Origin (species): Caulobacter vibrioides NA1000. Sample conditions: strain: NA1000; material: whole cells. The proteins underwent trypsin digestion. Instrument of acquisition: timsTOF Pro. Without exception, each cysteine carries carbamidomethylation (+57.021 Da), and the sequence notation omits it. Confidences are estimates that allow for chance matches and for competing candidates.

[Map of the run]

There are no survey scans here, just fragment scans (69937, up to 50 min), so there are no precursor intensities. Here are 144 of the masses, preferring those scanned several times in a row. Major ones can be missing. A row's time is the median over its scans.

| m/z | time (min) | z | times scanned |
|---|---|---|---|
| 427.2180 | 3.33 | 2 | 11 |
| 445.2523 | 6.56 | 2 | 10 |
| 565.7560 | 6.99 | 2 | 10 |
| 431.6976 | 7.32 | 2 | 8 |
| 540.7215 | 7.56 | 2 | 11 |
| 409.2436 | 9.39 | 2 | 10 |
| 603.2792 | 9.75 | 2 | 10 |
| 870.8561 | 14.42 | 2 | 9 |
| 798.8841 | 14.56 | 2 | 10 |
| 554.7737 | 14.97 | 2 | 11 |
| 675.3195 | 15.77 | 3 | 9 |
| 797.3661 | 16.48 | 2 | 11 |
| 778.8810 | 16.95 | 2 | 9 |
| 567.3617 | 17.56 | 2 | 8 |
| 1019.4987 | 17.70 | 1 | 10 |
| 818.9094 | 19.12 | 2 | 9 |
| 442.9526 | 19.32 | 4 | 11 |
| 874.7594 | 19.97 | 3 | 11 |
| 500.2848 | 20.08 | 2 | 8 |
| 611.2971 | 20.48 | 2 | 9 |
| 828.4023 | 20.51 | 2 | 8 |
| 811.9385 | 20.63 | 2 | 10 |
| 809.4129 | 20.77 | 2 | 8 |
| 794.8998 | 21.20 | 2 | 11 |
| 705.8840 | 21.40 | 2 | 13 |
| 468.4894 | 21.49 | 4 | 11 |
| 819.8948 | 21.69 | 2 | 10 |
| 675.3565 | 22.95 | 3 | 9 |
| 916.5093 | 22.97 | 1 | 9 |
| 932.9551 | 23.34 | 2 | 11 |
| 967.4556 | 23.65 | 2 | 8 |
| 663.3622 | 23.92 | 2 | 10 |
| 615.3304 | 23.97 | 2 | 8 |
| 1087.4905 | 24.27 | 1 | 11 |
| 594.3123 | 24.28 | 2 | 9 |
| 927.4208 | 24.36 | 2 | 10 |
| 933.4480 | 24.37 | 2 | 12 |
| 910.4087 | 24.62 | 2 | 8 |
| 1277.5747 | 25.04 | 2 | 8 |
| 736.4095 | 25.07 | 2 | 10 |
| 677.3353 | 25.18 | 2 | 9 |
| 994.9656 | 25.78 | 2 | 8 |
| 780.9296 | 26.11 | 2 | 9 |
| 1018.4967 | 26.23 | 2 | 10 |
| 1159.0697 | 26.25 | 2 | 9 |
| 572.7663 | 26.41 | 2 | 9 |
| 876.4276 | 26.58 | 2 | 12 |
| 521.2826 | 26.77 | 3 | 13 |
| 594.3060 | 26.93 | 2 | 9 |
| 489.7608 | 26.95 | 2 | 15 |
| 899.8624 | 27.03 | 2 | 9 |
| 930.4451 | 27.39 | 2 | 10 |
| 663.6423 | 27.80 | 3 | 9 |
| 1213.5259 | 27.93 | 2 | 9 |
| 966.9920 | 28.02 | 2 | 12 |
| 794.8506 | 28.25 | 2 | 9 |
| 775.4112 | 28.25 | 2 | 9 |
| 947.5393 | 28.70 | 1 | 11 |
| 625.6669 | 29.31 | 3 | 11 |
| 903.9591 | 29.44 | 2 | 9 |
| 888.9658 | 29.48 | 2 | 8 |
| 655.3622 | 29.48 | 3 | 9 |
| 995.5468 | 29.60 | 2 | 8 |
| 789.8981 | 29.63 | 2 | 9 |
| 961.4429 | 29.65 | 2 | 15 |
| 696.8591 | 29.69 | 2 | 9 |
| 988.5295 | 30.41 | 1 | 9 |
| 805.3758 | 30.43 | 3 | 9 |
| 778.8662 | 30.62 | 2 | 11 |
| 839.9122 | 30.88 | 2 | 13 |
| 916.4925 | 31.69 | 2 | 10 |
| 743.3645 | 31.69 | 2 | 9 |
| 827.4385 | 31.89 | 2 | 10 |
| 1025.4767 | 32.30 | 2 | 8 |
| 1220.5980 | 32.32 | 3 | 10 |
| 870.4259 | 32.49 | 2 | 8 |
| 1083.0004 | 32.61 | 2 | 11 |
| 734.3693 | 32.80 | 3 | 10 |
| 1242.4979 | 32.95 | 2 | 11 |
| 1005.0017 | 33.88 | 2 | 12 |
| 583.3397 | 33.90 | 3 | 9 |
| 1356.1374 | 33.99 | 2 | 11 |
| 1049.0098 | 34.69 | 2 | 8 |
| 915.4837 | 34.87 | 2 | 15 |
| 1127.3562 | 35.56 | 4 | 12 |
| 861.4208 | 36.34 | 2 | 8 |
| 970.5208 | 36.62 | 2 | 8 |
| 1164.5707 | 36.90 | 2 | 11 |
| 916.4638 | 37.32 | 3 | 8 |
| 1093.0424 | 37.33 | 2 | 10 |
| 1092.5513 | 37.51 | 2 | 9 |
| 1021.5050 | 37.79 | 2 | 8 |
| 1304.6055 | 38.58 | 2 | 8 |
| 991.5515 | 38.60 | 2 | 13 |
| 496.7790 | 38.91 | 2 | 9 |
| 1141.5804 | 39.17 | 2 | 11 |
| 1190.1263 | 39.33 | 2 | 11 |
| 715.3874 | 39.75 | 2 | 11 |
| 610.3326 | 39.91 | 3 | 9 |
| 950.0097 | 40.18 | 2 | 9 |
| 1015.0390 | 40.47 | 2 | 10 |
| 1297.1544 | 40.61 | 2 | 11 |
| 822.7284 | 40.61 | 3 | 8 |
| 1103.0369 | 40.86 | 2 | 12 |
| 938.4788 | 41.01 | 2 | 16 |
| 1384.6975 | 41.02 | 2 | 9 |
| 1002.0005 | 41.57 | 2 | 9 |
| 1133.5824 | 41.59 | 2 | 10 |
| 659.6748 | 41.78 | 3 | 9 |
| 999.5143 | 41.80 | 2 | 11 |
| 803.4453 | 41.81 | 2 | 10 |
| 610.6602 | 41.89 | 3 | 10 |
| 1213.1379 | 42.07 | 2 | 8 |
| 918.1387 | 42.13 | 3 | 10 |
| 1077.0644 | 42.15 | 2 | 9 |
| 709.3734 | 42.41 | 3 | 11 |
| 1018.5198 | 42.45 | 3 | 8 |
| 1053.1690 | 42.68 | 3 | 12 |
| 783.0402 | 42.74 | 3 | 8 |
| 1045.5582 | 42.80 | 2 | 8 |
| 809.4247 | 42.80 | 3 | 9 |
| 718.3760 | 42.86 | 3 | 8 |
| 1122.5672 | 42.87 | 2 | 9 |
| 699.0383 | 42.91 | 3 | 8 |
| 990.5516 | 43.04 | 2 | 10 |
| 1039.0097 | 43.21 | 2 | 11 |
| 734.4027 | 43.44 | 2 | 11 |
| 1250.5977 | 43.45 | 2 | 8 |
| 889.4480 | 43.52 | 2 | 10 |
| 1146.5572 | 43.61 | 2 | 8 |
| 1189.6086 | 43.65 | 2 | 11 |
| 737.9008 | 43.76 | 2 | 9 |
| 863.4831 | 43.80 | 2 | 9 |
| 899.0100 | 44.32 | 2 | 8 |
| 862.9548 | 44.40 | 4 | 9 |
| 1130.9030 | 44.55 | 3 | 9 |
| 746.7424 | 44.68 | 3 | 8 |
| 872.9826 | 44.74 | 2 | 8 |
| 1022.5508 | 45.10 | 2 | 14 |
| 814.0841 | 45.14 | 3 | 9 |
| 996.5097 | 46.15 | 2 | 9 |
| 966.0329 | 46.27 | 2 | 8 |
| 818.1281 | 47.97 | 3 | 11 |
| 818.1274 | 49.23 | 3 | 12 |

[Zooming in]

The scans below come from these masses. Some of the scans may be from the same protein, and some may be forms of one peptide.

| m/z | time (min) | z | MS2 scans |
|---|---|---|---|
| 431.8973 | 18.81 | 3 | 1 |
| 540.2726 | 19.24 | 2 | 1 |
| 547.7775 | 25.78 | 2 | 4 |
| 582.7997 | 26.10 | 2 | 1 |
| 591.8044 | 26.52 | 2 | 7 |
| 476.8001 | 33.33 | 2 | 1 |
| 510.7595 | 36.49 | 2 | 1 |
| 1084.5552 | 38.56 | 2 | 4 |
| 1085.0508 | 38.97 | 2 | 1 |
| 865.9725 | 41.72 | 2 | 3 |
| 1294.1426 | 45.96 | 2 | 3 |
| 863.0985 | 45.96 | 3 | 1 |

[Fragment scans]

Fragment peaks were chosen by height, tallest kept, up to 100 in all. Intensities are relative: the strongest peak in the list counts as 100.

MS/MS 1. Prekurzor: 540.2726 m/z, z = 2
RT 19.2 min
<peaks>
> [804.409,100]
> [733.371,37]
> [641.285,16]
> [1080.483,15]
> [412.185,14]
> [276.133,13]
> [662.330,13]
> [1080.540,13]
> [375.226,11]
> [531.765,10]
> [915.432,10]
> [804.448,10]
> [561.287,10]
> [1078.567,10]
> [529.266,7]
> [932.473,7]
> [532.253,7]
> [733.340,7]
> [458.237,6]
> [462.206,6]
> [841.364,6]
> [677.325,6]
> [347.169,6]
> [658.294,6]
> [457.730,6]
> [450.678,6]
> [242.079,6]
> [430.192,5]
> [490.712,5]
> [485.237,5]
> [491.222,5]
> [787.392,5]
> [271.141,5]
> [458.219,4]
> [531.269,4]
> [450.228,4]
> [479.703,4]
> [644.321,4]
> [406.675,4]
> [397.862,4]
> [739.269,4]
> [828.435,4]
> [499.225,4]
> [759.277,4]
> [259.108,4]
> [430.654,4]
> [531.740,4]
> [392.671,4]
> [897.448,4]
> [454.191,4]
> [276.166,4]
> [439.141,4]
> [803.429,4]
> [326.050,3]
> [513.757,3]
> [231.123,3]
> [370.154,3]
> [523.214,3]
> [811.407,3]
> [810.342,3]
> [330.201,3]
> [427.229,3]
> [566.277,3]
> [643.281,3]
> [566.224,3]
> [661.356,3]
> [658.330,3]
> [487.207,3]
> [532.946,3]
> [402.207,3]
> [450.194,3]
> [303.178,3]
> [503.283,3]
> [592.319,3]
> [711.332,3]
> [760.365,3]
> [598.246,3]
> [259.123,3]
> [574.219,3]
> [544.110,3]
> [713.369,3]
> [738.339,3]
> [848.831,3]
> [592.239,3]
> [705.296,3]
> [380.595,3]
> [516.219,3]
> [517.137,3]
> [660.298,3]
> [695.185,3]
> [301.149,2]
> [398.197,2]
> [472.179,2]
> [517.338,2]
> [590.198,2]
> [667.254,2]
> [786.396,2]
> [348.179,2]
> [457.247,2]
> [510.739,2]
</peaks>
Assignments: 375.226: y3, 561.287: y5, 662.330: y6, 733.371: y7, 804.409: y8, 932.473: y9, 276.133: b2, 347.169: b3, 644.321: y6-H2O, 786.396: y8-H2O, 787.392: y8-NH3, 457.730: y9-H2O²⁺, 458.219: y9-NH3²⁺, 259.108: b2-NH3, 915.432: b9-H2O, 531.269: precursor-H2O²⁺, 531.765: precursor-NH3²⁺, 271.141: QAA internal, 301.149: AATG internal
Ranking:
1. FQAATGQ[Deamidated]VEK 0.85
2. none of these 0.15
From: Large ribosomal subunit protein uL29 (rpmC, B8H4E2)

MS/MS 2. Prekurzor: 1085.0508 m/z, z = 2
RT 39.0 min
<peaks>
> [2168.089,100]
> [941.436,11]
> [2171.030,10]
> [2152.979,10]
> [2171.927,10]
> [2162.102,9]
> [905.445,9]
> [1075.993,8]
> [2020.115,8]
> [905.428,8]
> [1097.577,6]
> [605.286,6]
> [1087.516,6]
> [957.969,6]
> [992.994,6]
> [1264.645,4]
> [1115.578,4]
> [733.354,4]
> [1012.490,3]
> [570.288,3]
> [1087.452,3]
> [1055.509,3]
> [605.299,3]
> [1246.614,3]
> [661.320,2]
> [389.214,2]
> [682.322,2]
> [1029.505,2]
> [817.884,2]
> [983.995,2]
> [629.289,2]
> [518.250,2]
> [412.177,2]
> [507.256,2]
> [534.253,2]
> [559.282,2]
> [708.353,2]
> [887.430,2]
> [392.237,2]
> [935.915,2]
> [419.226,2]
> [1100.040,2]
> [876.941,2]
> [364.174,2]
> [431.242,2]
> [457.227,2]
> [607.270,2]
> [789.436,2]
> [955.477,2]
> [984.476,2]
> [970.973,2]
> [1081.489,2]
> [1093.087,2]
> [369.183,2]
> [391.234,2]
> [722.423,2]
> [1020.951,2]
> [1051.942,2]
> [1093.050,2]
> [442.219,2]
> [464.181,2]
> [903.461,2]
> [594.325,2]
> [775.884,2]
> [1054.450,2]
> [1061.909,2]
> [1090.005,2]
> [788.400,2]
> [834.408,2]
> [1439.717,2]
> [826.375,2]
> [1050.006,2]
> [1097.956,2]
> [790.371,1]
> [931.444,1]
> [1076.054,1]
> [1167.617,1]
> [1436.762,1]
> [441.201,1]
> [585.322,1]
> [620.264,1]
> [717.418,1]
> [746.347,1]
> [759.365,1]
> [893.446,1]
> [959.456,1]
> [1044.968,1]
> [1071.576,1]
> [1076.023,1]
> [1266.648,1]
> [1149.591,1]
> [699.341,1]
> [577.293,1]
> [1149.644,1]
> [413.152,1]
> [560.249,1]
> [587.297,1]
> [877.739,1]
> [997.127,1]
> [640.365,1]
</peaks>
Assignments: 389.214: y4, 518.250: y5, 941.436: y8, 1167.617: y10, 1264.645: y11, 1436.762: y13, 992.994: y18²⁺, 419.226: b4, 534.253: b5, 605.299: b6, 733.354: b7, 834.408: b8, 905.428: b9, 1115.578: b11, 826.375: y7-H2O, 1149.591: y10-H2O, 983.995: y18-H2O²⁺, 887.430: b9-H2O, 984.476: b10-H2O, 1097.577: b11-H2O, 391.234: a4, 1076.054: precursor-H2O²⁺
Ranking:
1. LAAYN[Deamidated]AQTAPLLPYYEGQGK 0.98
From: Adenylate kinase (adk, B8H4F5)

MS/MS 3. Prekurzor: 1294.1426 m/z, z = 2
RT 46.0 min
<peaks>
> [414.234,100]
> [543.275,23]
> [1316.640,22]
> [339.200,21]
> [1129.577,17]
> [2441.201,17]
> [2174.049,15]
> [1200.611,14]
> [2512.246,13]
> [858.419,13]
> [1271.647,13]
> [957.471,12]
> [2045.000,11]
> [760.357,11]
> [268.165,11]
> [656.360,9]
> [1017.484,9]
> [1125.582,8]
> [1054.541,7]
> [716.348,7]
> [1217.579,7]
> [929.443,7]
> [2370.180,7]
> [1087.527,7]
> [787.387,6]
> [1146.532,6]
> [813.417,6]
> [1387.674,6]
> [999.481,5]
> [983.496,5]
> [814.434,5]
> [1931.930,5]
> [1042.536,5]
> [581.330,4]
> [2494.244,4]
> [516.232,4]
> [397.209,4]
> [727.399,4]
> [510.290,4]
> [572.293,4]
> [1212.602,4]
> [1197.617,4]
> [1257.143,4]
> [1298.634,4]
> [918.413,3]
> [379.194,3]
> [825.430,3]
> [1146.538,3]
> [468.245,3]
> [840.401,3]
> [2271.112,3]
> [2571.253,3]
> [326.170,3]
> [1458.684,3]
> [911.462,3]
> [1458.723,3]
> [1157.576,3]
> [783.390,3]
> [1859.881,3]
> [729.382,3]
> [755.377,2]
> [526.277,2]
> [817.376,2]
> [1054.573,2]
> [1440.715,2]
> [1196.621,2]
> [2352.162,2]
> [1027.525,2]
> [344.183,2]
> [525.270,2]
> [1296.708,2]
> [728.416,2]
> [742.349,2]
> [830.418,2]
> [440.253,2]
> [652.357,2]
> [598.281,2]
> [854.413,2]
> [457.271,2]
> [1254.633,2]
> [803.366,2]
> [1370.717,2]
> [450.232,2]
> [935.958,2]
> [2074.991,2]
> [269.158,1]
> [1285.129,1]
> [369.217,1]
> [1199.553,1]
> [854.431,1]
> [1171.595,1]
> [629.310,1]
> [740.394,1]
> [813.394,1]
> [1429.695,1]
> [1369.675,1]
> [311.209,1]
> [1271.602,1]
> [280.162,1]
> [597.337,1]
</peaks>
Assignments: 414.234: y5, 543.275: y6, 656.360: y7, 727.399: y8, 814.434: y9, 929.443: y10, 1042.536: y11, 1129.577: y12, 1200.611: y13, 1271.647: y14, 1370.717: y15, 344.183: b3, 457.271: b4, 572.293: b5, 629.310: b6, 760.357: b7, 817.376: b8, 918.413: b9, 1017.484: b10, 1146.532: b11, 1217.579: b12, 1316.640: b13, 1387.674: b14, 1458.723: b15, 1931.930: b20, 2045.000: b21, 2174.049: b22, 2271.112: b23, 2370.180: b24, 2441.201: b25, 2512.246: b26, 525.270: y6-H2O, 911.462: y10-H2O, 326.170: b3-H2O, 742.349: b7-H2O, 999.481: b10-H2O, 1199.553: b12-H2O, 1298.634: b13-H2O, 1369.675: b14-H2O, 1440.715: b15-H2O, 2352.162: b24-H2O, 2494.244: b26-H2O, 1285.129: precursor-H2O²⁺, 268.165: PVA internal, 339.200: PVAA internal, 397.209: EPVA internal
Ranking:
1. LTELDGMGTVEAVAASIDSALEPVAAG 0.99
From: Adenylate kinase (adk, B8H4F5)

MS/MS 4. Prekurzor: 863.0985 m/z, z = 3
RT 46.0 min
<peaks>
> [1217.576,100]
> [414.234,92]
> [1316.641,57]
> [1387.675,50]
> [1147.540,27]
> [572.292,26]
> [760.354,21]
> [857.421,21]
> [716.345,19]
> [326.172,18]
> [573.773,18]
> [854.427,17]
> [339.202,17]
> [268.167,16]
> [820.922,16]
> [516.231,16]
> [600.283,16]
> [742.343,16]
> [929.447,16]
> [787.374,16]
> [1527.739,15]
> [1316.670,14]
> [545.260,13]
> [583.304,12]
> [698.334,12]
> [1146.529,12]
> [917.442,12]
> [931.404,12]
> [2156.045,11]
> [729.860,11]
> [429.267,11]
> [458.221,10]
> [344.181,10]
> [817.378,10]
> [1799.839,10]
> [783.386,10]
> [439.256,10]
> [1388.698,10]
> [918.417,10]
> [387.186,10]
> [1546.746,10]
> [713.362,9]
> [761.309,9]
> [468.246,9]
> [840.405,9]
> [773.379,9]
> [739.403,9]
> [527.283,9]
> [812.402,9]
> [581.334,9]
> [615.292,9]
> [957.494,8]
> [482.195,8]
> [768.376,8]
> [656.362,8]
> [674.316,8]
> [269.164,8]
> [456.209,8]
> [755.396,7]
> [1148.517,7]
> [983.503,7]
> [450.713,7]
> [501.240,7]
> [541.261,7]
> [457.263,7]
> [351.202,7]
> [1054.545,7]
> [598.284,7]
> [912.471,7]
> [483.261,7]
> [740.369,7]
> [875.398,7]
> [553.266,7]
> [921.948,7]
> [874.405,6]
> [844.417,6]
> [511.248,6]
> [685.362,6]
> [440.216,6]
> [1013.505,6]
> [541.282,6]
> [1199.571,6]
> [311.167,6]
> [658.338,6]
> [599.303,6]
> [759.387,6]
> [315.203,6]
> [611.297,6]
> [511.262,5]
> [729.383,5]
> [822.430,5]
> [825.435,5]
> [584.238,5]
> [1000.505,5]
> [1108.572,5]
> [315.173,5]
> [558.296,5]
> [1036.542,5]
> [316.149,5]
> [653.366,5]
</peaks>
Same neutral mass as scan 3, in a different charge state and at about the same time. Shared peaks include scan 3's b9, b11, b12, b13, b14, y5, y7 and y10.
Assignments: 414.234: y5, 656.362: y7, 929.447: y10, 344.181: b3, 457.263: b4, 572.292: b5, 760.354: b7, 817.378: b8, 918.417: b9, 1146.529: b11, 1217.576: b12, 1316.641: b13, 1387.675: b14, 326.172: b3-H2O, 439.256: b4-H2O, 611.297: b6-H2O, 742.343: b7-H2O, 1199.571: b12-H2O, 1527.739: b16-H2O, 2156.045: b22-H2O, 429.267: a4, 857.421: precursor-NH3³⁺, 268.167: PVA internal, 316.149: SID internal, 339.202: PVAA internal, 387.186: GTVE internal
Ranking:
1. LTELDGMGTVEAVAASIDSALEPVAAG 0.99
From: Adenylate kinase (adk, B8H4F5)

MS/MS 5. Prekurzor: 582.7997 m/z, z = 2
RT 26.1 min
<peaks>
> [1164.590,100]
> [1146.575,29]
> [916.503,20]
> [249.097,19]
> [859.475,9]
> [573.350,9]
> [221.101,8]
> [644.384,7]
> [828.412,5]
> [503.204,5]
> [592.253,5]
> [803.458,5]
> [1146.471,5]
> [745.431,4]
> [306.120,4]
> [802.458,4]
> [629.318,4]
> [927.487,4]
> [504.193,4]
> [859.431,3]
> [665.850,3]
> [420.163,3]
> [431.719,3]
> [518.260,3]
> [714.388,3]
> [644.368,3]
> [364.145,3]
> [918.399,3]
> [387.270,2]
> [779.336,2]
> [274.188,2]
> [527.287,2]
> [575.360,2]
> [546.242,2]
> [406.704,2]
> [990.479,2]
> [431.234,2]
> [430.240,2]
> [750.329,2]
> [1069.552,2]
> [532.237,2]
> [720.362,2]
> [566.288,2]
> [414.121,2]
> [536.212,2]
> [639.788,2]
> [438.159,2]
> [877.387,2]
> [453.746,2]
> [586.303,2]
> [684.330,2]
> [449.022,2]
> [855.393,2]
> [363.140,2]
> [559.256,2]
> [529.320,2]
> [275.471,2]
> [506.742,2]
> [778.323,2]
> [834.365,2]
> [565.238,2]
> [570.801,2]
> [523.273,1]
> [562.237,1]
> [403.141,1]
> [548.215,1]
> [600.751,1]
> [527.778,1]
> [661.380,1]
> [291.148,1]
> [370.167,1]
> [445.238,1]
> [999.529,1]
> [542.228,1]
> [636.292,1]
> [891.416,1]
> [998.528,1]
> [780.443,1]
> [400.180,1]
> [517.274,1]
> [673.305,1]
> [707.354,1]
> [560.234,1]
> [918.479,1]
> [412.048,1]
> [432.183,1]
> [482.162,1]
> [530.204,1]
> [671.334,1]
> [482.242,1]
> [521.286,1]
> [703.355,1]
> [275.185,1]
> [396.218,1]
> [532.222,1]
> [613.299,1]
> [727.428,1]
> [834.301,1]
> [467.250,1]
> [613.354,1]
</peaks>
Assignments: 274.188: y2, 387.270: y3, 573.350: y4, 644.384: y5, 745.431: y6, 802.458: y7, 859.475: y8, 430.240: y8²⁺, 916.503: y9, 527.287: y10²⁺, 249.097: b2, 306.120: b3, 363.140: b4, 420.163: b5, 592.253: b7, 778.323: b8, 891.416: b9, 990.479: b10, 727.428: y6-H2O, 503.204: b6-H2O, 221.101: a2, 750.329: a8, 1164.590: precursor
Ranking:
1. [Glu->pyro-Glu]-EHGGGTAWIVR 0.85
2. none of these 0.15
From: Copper resistance protein B (CCNA_01016, A0A0H3C699)

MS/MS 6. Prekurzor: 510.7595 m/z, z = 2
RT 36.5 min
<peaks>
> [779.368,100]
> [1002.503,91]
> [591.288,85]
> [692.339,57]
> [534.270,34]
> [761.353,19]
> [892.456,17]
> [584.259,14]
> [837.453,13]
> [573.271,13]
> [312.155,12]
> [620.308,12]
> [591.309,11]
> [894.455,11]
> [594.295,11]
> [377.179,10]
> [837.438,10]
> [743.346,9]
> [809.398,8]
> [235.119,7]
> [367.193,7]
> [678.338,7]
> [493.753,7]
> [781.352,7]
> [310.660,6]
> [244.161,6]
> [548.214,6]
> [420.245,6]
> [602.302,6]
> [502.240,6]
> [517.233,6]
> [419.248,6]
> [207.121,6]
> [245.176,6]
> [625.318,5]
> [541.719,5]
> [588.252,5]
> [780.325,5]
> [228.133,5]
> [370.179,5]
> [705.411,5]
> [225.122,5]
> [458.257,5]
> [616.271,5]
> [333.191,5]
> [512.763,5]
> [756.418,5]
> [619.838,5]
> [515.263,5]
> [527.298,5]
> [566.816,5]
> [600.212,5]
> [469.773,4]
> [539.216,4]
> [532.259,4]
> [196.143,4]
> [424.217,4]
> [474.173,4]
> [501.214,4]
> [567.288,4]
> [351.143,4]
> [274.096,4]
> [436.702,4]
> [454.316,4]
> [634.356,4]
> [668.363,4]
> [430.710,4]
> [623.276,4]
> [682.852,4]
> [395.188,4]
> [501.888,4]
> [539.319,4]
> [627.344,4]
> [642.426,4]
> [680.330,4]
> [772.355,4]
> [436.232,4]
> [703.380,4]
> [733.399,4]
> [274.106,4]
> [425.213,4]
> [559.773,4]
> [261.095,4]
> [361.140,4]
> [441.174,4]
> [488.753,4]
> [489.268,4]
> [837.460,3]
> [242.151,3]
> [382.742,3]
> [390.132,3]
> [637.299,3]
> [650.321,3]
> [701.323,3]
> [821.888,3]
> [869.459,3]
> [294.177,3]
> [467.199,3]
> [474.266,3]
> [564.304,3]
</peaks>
Assignments: 419.248: y3, 534.270: y4, 591.288: y5, 692.339: y6, 779.368: y7, 892.456: y8, 242.151: b2, 573.271: y5-H2O, 761.353: y7-H2O, 225.122: b2-NH3, 312.155: b3-NH3, 584.259: b6-H2O, 502.240: precursor-NH3²⁺
Ranking:
1. QLSTGDMLR 0.99
From: Adenylate kinase (adk, B8H4F5)

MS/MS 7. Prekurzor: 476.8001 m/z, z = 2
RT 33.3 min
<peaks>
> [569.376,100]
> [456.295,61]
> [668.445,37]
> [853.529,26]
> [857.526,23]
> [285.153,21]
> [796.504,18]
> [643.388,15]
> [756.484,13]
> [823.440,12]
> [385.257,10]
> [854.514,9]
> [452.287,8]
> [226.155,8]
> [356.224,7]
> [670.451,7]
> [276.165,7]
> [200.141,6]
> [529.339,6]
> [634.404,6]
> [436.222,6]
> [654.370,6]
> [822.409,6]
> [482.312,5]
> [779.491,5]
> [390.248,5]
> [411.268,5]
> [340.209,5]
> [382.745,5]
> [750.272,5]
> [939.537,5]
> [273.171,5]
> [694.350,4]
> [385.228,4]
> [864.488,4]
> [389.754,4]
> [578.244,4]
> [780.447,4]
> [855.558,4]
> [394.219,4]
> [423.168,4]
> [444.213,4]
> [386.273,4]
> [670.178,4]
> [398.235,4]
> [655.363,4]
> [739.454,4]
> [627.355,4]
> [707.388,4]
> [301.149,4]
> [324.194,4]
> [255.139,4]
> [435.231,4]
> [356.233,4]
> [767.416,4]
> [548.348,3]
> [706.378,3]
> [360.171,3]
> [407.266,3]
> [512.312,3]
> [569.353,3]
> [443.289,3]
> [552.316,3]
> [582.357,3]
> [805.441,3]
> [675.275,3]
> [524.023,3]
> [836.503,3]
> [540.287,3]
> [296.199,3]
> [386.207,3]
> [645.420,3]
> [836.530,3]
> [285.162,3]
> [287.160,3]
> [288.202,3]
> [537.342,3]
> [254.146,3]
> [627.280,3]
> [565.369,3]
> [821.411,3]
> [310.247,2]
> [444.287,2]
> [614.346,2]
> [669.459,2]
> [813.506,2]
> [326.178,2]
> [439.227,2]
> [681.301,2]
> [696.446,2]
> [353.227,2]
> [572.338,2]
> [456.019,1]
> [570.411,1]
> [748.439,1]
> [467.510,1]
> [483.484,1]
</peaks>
Assignments: 385.257: y3, 456.295: y4, 569.376: y5, 668.445: y6, 796.504: y7, 853.529: y8, 285.153: b3, 779.491: y7-NH3, 390.248: y7-NH3²⁺, 836.503: y8-NH3
Ranking:
1. VGQVLALPR 0.99
From: Protein ImuB (imuB, B8H428)

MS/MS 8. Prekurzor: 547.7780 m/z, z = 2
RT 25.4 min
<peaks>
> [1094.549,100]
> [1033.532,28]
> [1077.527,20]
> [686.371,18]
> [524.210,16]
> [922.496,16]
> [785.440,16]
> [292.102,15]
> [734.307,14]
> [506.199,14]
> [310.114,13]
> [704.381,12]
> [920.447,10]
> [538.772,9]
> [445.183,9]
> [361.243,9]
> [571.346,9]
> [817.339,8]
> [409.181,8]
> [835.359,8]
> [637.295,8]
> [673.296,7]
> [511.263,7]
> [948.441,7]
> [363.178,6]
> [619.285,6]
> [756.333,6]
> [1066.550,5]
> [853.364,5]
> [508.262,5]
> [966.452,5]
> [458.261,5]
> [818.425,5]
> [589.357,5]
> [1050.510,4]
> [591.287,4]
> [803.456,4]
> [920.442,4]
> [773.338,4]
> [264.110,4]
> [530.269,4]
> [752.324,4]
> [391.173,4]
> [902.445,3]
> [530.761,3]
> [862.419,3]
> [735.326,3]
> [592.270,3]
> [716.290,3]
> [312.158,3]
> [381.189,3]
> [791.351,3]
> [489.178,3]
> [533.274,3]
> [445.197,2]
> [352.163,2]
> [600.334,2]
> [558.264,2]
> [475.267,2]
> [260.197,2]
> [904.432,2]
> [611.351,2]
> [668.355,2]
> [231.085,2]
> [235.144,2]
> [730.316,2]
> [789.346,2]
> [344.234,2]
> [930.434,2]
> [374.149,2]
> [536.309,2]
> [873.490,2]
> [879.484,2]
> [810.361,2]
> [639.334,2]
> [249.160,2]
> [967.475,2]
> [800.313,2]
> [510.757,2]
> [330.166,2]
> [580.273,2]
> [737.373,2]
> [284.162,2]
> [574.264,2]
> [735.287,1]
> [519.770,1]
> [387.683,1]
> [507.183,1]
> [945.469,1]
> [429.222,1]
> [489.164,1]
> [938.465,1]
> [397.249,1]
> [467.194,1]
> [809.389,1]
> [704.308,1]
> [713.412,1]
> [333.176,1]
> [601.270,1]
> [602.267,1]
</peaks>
Assignments: -
Ranking: no confident match

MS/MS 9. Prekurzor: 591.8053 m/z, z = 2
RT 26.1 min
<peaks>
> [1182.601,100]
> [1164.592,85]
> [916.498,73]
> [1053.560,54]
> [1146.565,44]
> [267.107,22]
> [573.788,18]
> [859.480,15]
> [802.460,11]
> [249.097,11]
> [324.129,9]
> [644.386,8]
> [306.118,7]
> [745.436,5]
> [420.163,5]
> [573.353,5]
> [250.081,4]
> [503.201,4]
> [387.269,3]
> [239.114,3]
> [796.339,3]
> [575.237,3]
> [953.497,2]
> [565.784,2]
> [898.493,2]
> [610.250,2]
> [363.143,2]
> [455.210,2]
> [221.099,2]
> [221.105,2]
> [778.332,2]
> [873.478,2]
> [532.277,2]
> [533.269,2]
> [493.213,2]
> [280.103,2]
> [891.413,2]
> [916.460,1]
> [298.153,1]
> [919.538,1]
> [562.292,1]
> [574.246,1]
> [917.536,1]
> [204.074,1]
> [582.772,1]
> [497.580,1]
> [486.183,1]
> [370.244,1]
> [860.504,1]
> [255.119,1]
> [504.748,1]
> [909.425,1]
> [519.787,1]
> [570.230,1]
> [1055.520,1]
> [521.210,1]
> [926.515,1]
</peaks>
Relative to scan 5, this peptide measures about 18.01 Da heavier. Shared peaks include scan 5's y3, y4, y5, y6, y7, y8 and y9. Shifted by that mass: that scan's b2 to 267.107, b3 to 324.129, b7 to 610.250, b8 to 796.339, b9 to 909.425.
Assignments: 387.269: y3, 573.353: y4, 644.386: y5, 745.436: y6, 802.460: y7, 859.480: y8, 916.498: y9, 1053.560: y10, 267.107: b2, 324.129: b3, 610.250: b7, 796.339: b8, 909.425: b9, 455.210: b9²⁺, 504.748: b10²⁺, 370.244: y3-NH3, 898.493: y9-H2O, 249.097: b2-H2O, 306.118: b3-H2O, 363.143: b4-H2O, 420.163: b5-H2O, 521.210: b6-H2O, 778.332: b8-H2O, 891.413: b9-H2O, 239.114: a2, 1182.601: precursor
Ranking:
1. EHGGGTAWIVR 0.99
From: Copper resistance protein B (CCNA_01016, A0A0H3C699)

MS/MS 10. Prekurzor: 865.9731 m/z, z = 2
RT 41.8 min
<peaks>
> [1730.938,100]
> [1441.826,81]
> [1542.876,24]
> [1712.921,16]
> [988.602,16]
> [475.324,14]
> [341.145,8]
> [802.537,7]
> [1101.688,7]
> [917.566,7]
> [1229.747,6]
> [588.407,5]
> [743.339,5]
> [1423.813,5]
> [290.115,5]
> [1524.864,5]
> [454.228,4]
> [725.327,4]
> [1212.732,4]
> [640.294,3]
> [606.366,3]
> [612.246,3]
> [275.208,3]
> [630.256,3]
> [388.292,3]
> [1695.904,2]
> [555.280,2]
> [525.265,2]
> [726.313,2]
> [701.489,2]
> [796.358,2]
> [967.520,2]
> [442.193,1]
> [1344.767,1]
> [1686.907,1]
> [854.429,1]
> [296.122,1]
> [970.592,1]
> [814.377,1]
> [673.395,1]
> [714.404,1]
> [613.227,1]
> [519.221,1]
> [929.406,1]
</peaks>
Assignments: 275.208: y2, 388.292: y3, 475.324: y4, 588.407: y5, 701.489: y6, 802.537: y7, 917.566: y8, 988.602: y9, 1101.688: y10, 1229.747: y11, 1344.767: y12, 1441.826: y13, 1542.876: y14, 290.115: b3, 630.256: b6, 743.339: b7, 814.377: b8, 929.406: b9, 970.592: y9-H2O, 1212.732: y11-NH3, 606.366: y11-H2O²⁺, 1423.813: y13-H2O, 1524.864: y14-H2O, 612.246: b6-H2O, 613.227: b6-NH3, 725.327: b7-H2O, 726.313: b7-NH3, 796.358: b8-H2O, 1730.938: precursor, 341.145: PDQ internal, 442.193: TPDQ internal, 454.228: PDQL internal, 525.265: PDQLA internal, 640.294: PDQLAD internal
Ranking:
1. GMTPDQLADTLISLKK 0.99
From: Large ribosomal subunit protein uL29 (rpmC, B8H4E2)

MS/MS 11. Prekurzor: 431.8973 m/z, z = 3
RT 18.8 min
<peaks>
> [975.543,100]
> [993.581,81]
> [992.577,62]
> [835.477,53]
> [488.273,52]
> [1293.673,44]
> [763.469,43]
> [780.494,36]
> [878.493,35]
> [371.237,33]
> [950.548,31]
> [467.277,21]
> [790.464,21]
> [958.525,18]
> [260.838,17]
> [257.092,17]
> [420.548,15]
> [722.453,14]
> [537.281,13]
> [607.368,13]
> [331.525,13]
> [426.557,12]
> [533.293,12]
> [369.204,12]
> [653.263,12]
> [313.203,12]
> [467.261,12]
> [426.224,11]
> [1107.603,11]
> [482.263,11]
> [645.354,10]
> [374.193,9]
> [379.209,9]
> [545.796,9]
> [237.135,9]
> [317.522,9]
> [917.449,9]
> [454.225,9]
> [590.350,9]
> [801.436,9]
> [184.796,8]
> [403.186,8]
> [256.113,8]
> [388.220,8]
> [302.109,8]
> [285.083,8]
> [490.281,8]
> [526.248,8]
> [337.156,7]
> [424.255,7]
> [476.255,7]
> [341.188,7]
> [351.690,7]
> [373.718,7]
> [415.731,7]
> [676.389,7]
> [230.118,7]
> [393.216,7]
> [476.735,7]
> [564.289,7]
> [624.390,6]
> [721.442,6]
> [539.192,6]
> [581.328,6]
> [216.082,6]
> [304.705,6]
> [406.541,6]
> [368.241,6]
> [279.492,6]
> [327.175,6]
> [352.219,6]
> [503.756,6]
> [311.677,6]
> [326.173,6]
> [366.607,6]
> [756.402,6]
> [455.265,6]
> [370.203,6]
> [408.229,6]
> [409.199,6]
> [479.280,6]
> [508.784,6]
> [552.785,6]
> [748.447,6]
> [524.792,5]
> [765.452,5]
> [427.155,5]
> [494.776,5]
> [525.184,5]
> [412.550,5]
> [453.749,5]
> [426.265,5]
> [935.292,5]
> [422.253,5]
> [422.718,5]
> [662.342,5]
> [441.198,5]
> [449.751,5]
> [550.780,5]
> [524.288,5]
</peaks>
Assignments: 371.237: y3, 624.390: y5, 780.494: y6, 992.577: y8, 331.525: y8³⁺, 1107.603: y9, 302.109: b2, 607.368: y5-NH3, 763.469: y6-NH3, 878.493: y7-NH3, 975.543: y8-NH3, 488.273: y8-NH3²⁺, 545.796: y9-NH3²⁺, 653.263: b5-NH3, 426.224: precursor-NH3³⁺, 1293.673: precursor, 426.557: precursor-NH3³⁺ M+1
Ranking:
1. WDPDRPRPVR 0.65
2. none of these 0.35
From: Protein ImuB (imuB, B8H428), if the peptide is right

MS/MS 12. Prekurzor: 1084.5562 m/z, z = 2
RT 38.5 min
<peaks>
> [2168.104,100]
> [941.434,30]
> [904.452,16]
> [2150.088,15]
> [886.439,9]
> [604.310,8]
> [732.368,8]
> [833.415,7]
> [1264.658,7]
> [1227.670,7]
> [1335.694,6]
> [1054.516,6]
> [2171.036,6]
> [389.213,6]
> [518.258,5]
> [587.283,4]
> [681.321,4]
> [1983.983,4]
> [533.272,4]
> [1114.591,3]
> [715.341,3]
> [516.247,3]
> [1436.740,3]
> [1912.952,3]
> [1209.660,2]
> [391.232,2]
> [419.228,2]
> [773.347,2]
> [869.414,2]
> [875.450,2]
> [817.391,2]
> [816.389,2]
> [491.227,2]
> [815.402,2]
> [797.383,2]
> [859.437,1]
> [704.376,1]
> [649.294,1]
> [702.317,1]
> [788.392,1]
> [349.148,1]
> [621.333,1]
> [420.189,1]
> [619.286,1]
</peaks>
Relative to scan 2, the neutral mass is about 0.99 Da lighter. The peaks in common include that scan's b4, y4, y5, y8, y11 and y13. Shifted by that mass: that scan's b5 to 533.272, b6 to 604.310, b7 to 732.368, b8 to 833.415, b9 to 904.452.
Assignments: 389.213: y4, 518.258: y5, 681.321: y6, 941.434: y8, 1054.516: y9, 1264.658: y11, 1335.694: y12, 1436.740: y13, 875.450: y16²⁺, 1912.952: y17, 1983.983: y18, 419.228: b4, 533.272: b5, 604.310: b6, 732.368: b7, 833.415: b8, 904.452: b9, 1114.591: b11, 1227.670: b12, 516.247: b5-NH3, 587.283: b6-NH3, 715.341: b7-NH3, 815.402: b8-H2O, 816.389: b8-NH3, 886.439: b9-H2O, 1209.660: b12-H2O, 391.232: a4, 704.376: a7, 2168.104: precursor, 349.148: AYN internal, 420.189: AAYN internal, 817.391: b8-NH3 M+1
Ranking:
1. LAAYNAQTAPLLPYYEGQGK 0.99
From: Adenylate kinase (adk, B8H4F5)

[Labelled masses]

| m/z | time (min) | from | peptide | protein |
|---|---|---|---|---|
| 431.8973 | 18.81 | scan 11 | WDPDRPRPVR (uncertain) | imuB, if the peptide is right |
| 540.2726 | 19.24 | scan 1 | FQAATGQ[Deamidated]VEK | rpmC |
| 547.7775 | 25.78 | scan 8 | not assigned | - |
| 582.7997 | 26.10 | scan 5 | [Glu->pyro-Glu]-EHGGGTAWIVR | Copper resistance protein B (A0A0H3C699) |
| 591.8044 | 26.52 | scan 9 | EHGGGTAWIVR | Copper resistance protein B (A0A0H3C699) |
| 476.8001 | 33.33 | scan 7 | VGQVLALPR | imuB |
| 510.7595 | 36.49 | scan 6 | QLSTGDMLR | adk |
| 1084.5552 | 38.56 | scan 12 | LAAYNAQTAPLLPYYEGQGK | adk |
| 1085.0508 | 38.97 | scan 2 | LAAYN[Deamidated]AQTAPLLPYYEGQGK | adk |
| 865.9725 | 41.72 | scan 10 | GMTPDQLADTLISLKK | rpmC |
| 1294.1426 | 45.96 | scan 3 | LTELDGMGTVEAVAASIDSALEPVAAG | adk |
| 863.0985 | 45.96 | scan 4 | LTELDGMGTVEAVAASIDSALEPVAAG | adk |

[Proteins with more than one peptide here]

- Scans 1 and 10: 2 peptides of Large ribosomal subunit protein uL29 (rpmC, B8H4E2). These scans cover residues 8-23 and 30-39 of its 63 residues.
- Scans 2, 3, 4, 6 and 12: 3 peptides of Adenylate kinase (adk, B8H4F5). These scans cover residues 28-36 and 145-191 of its 191 residues.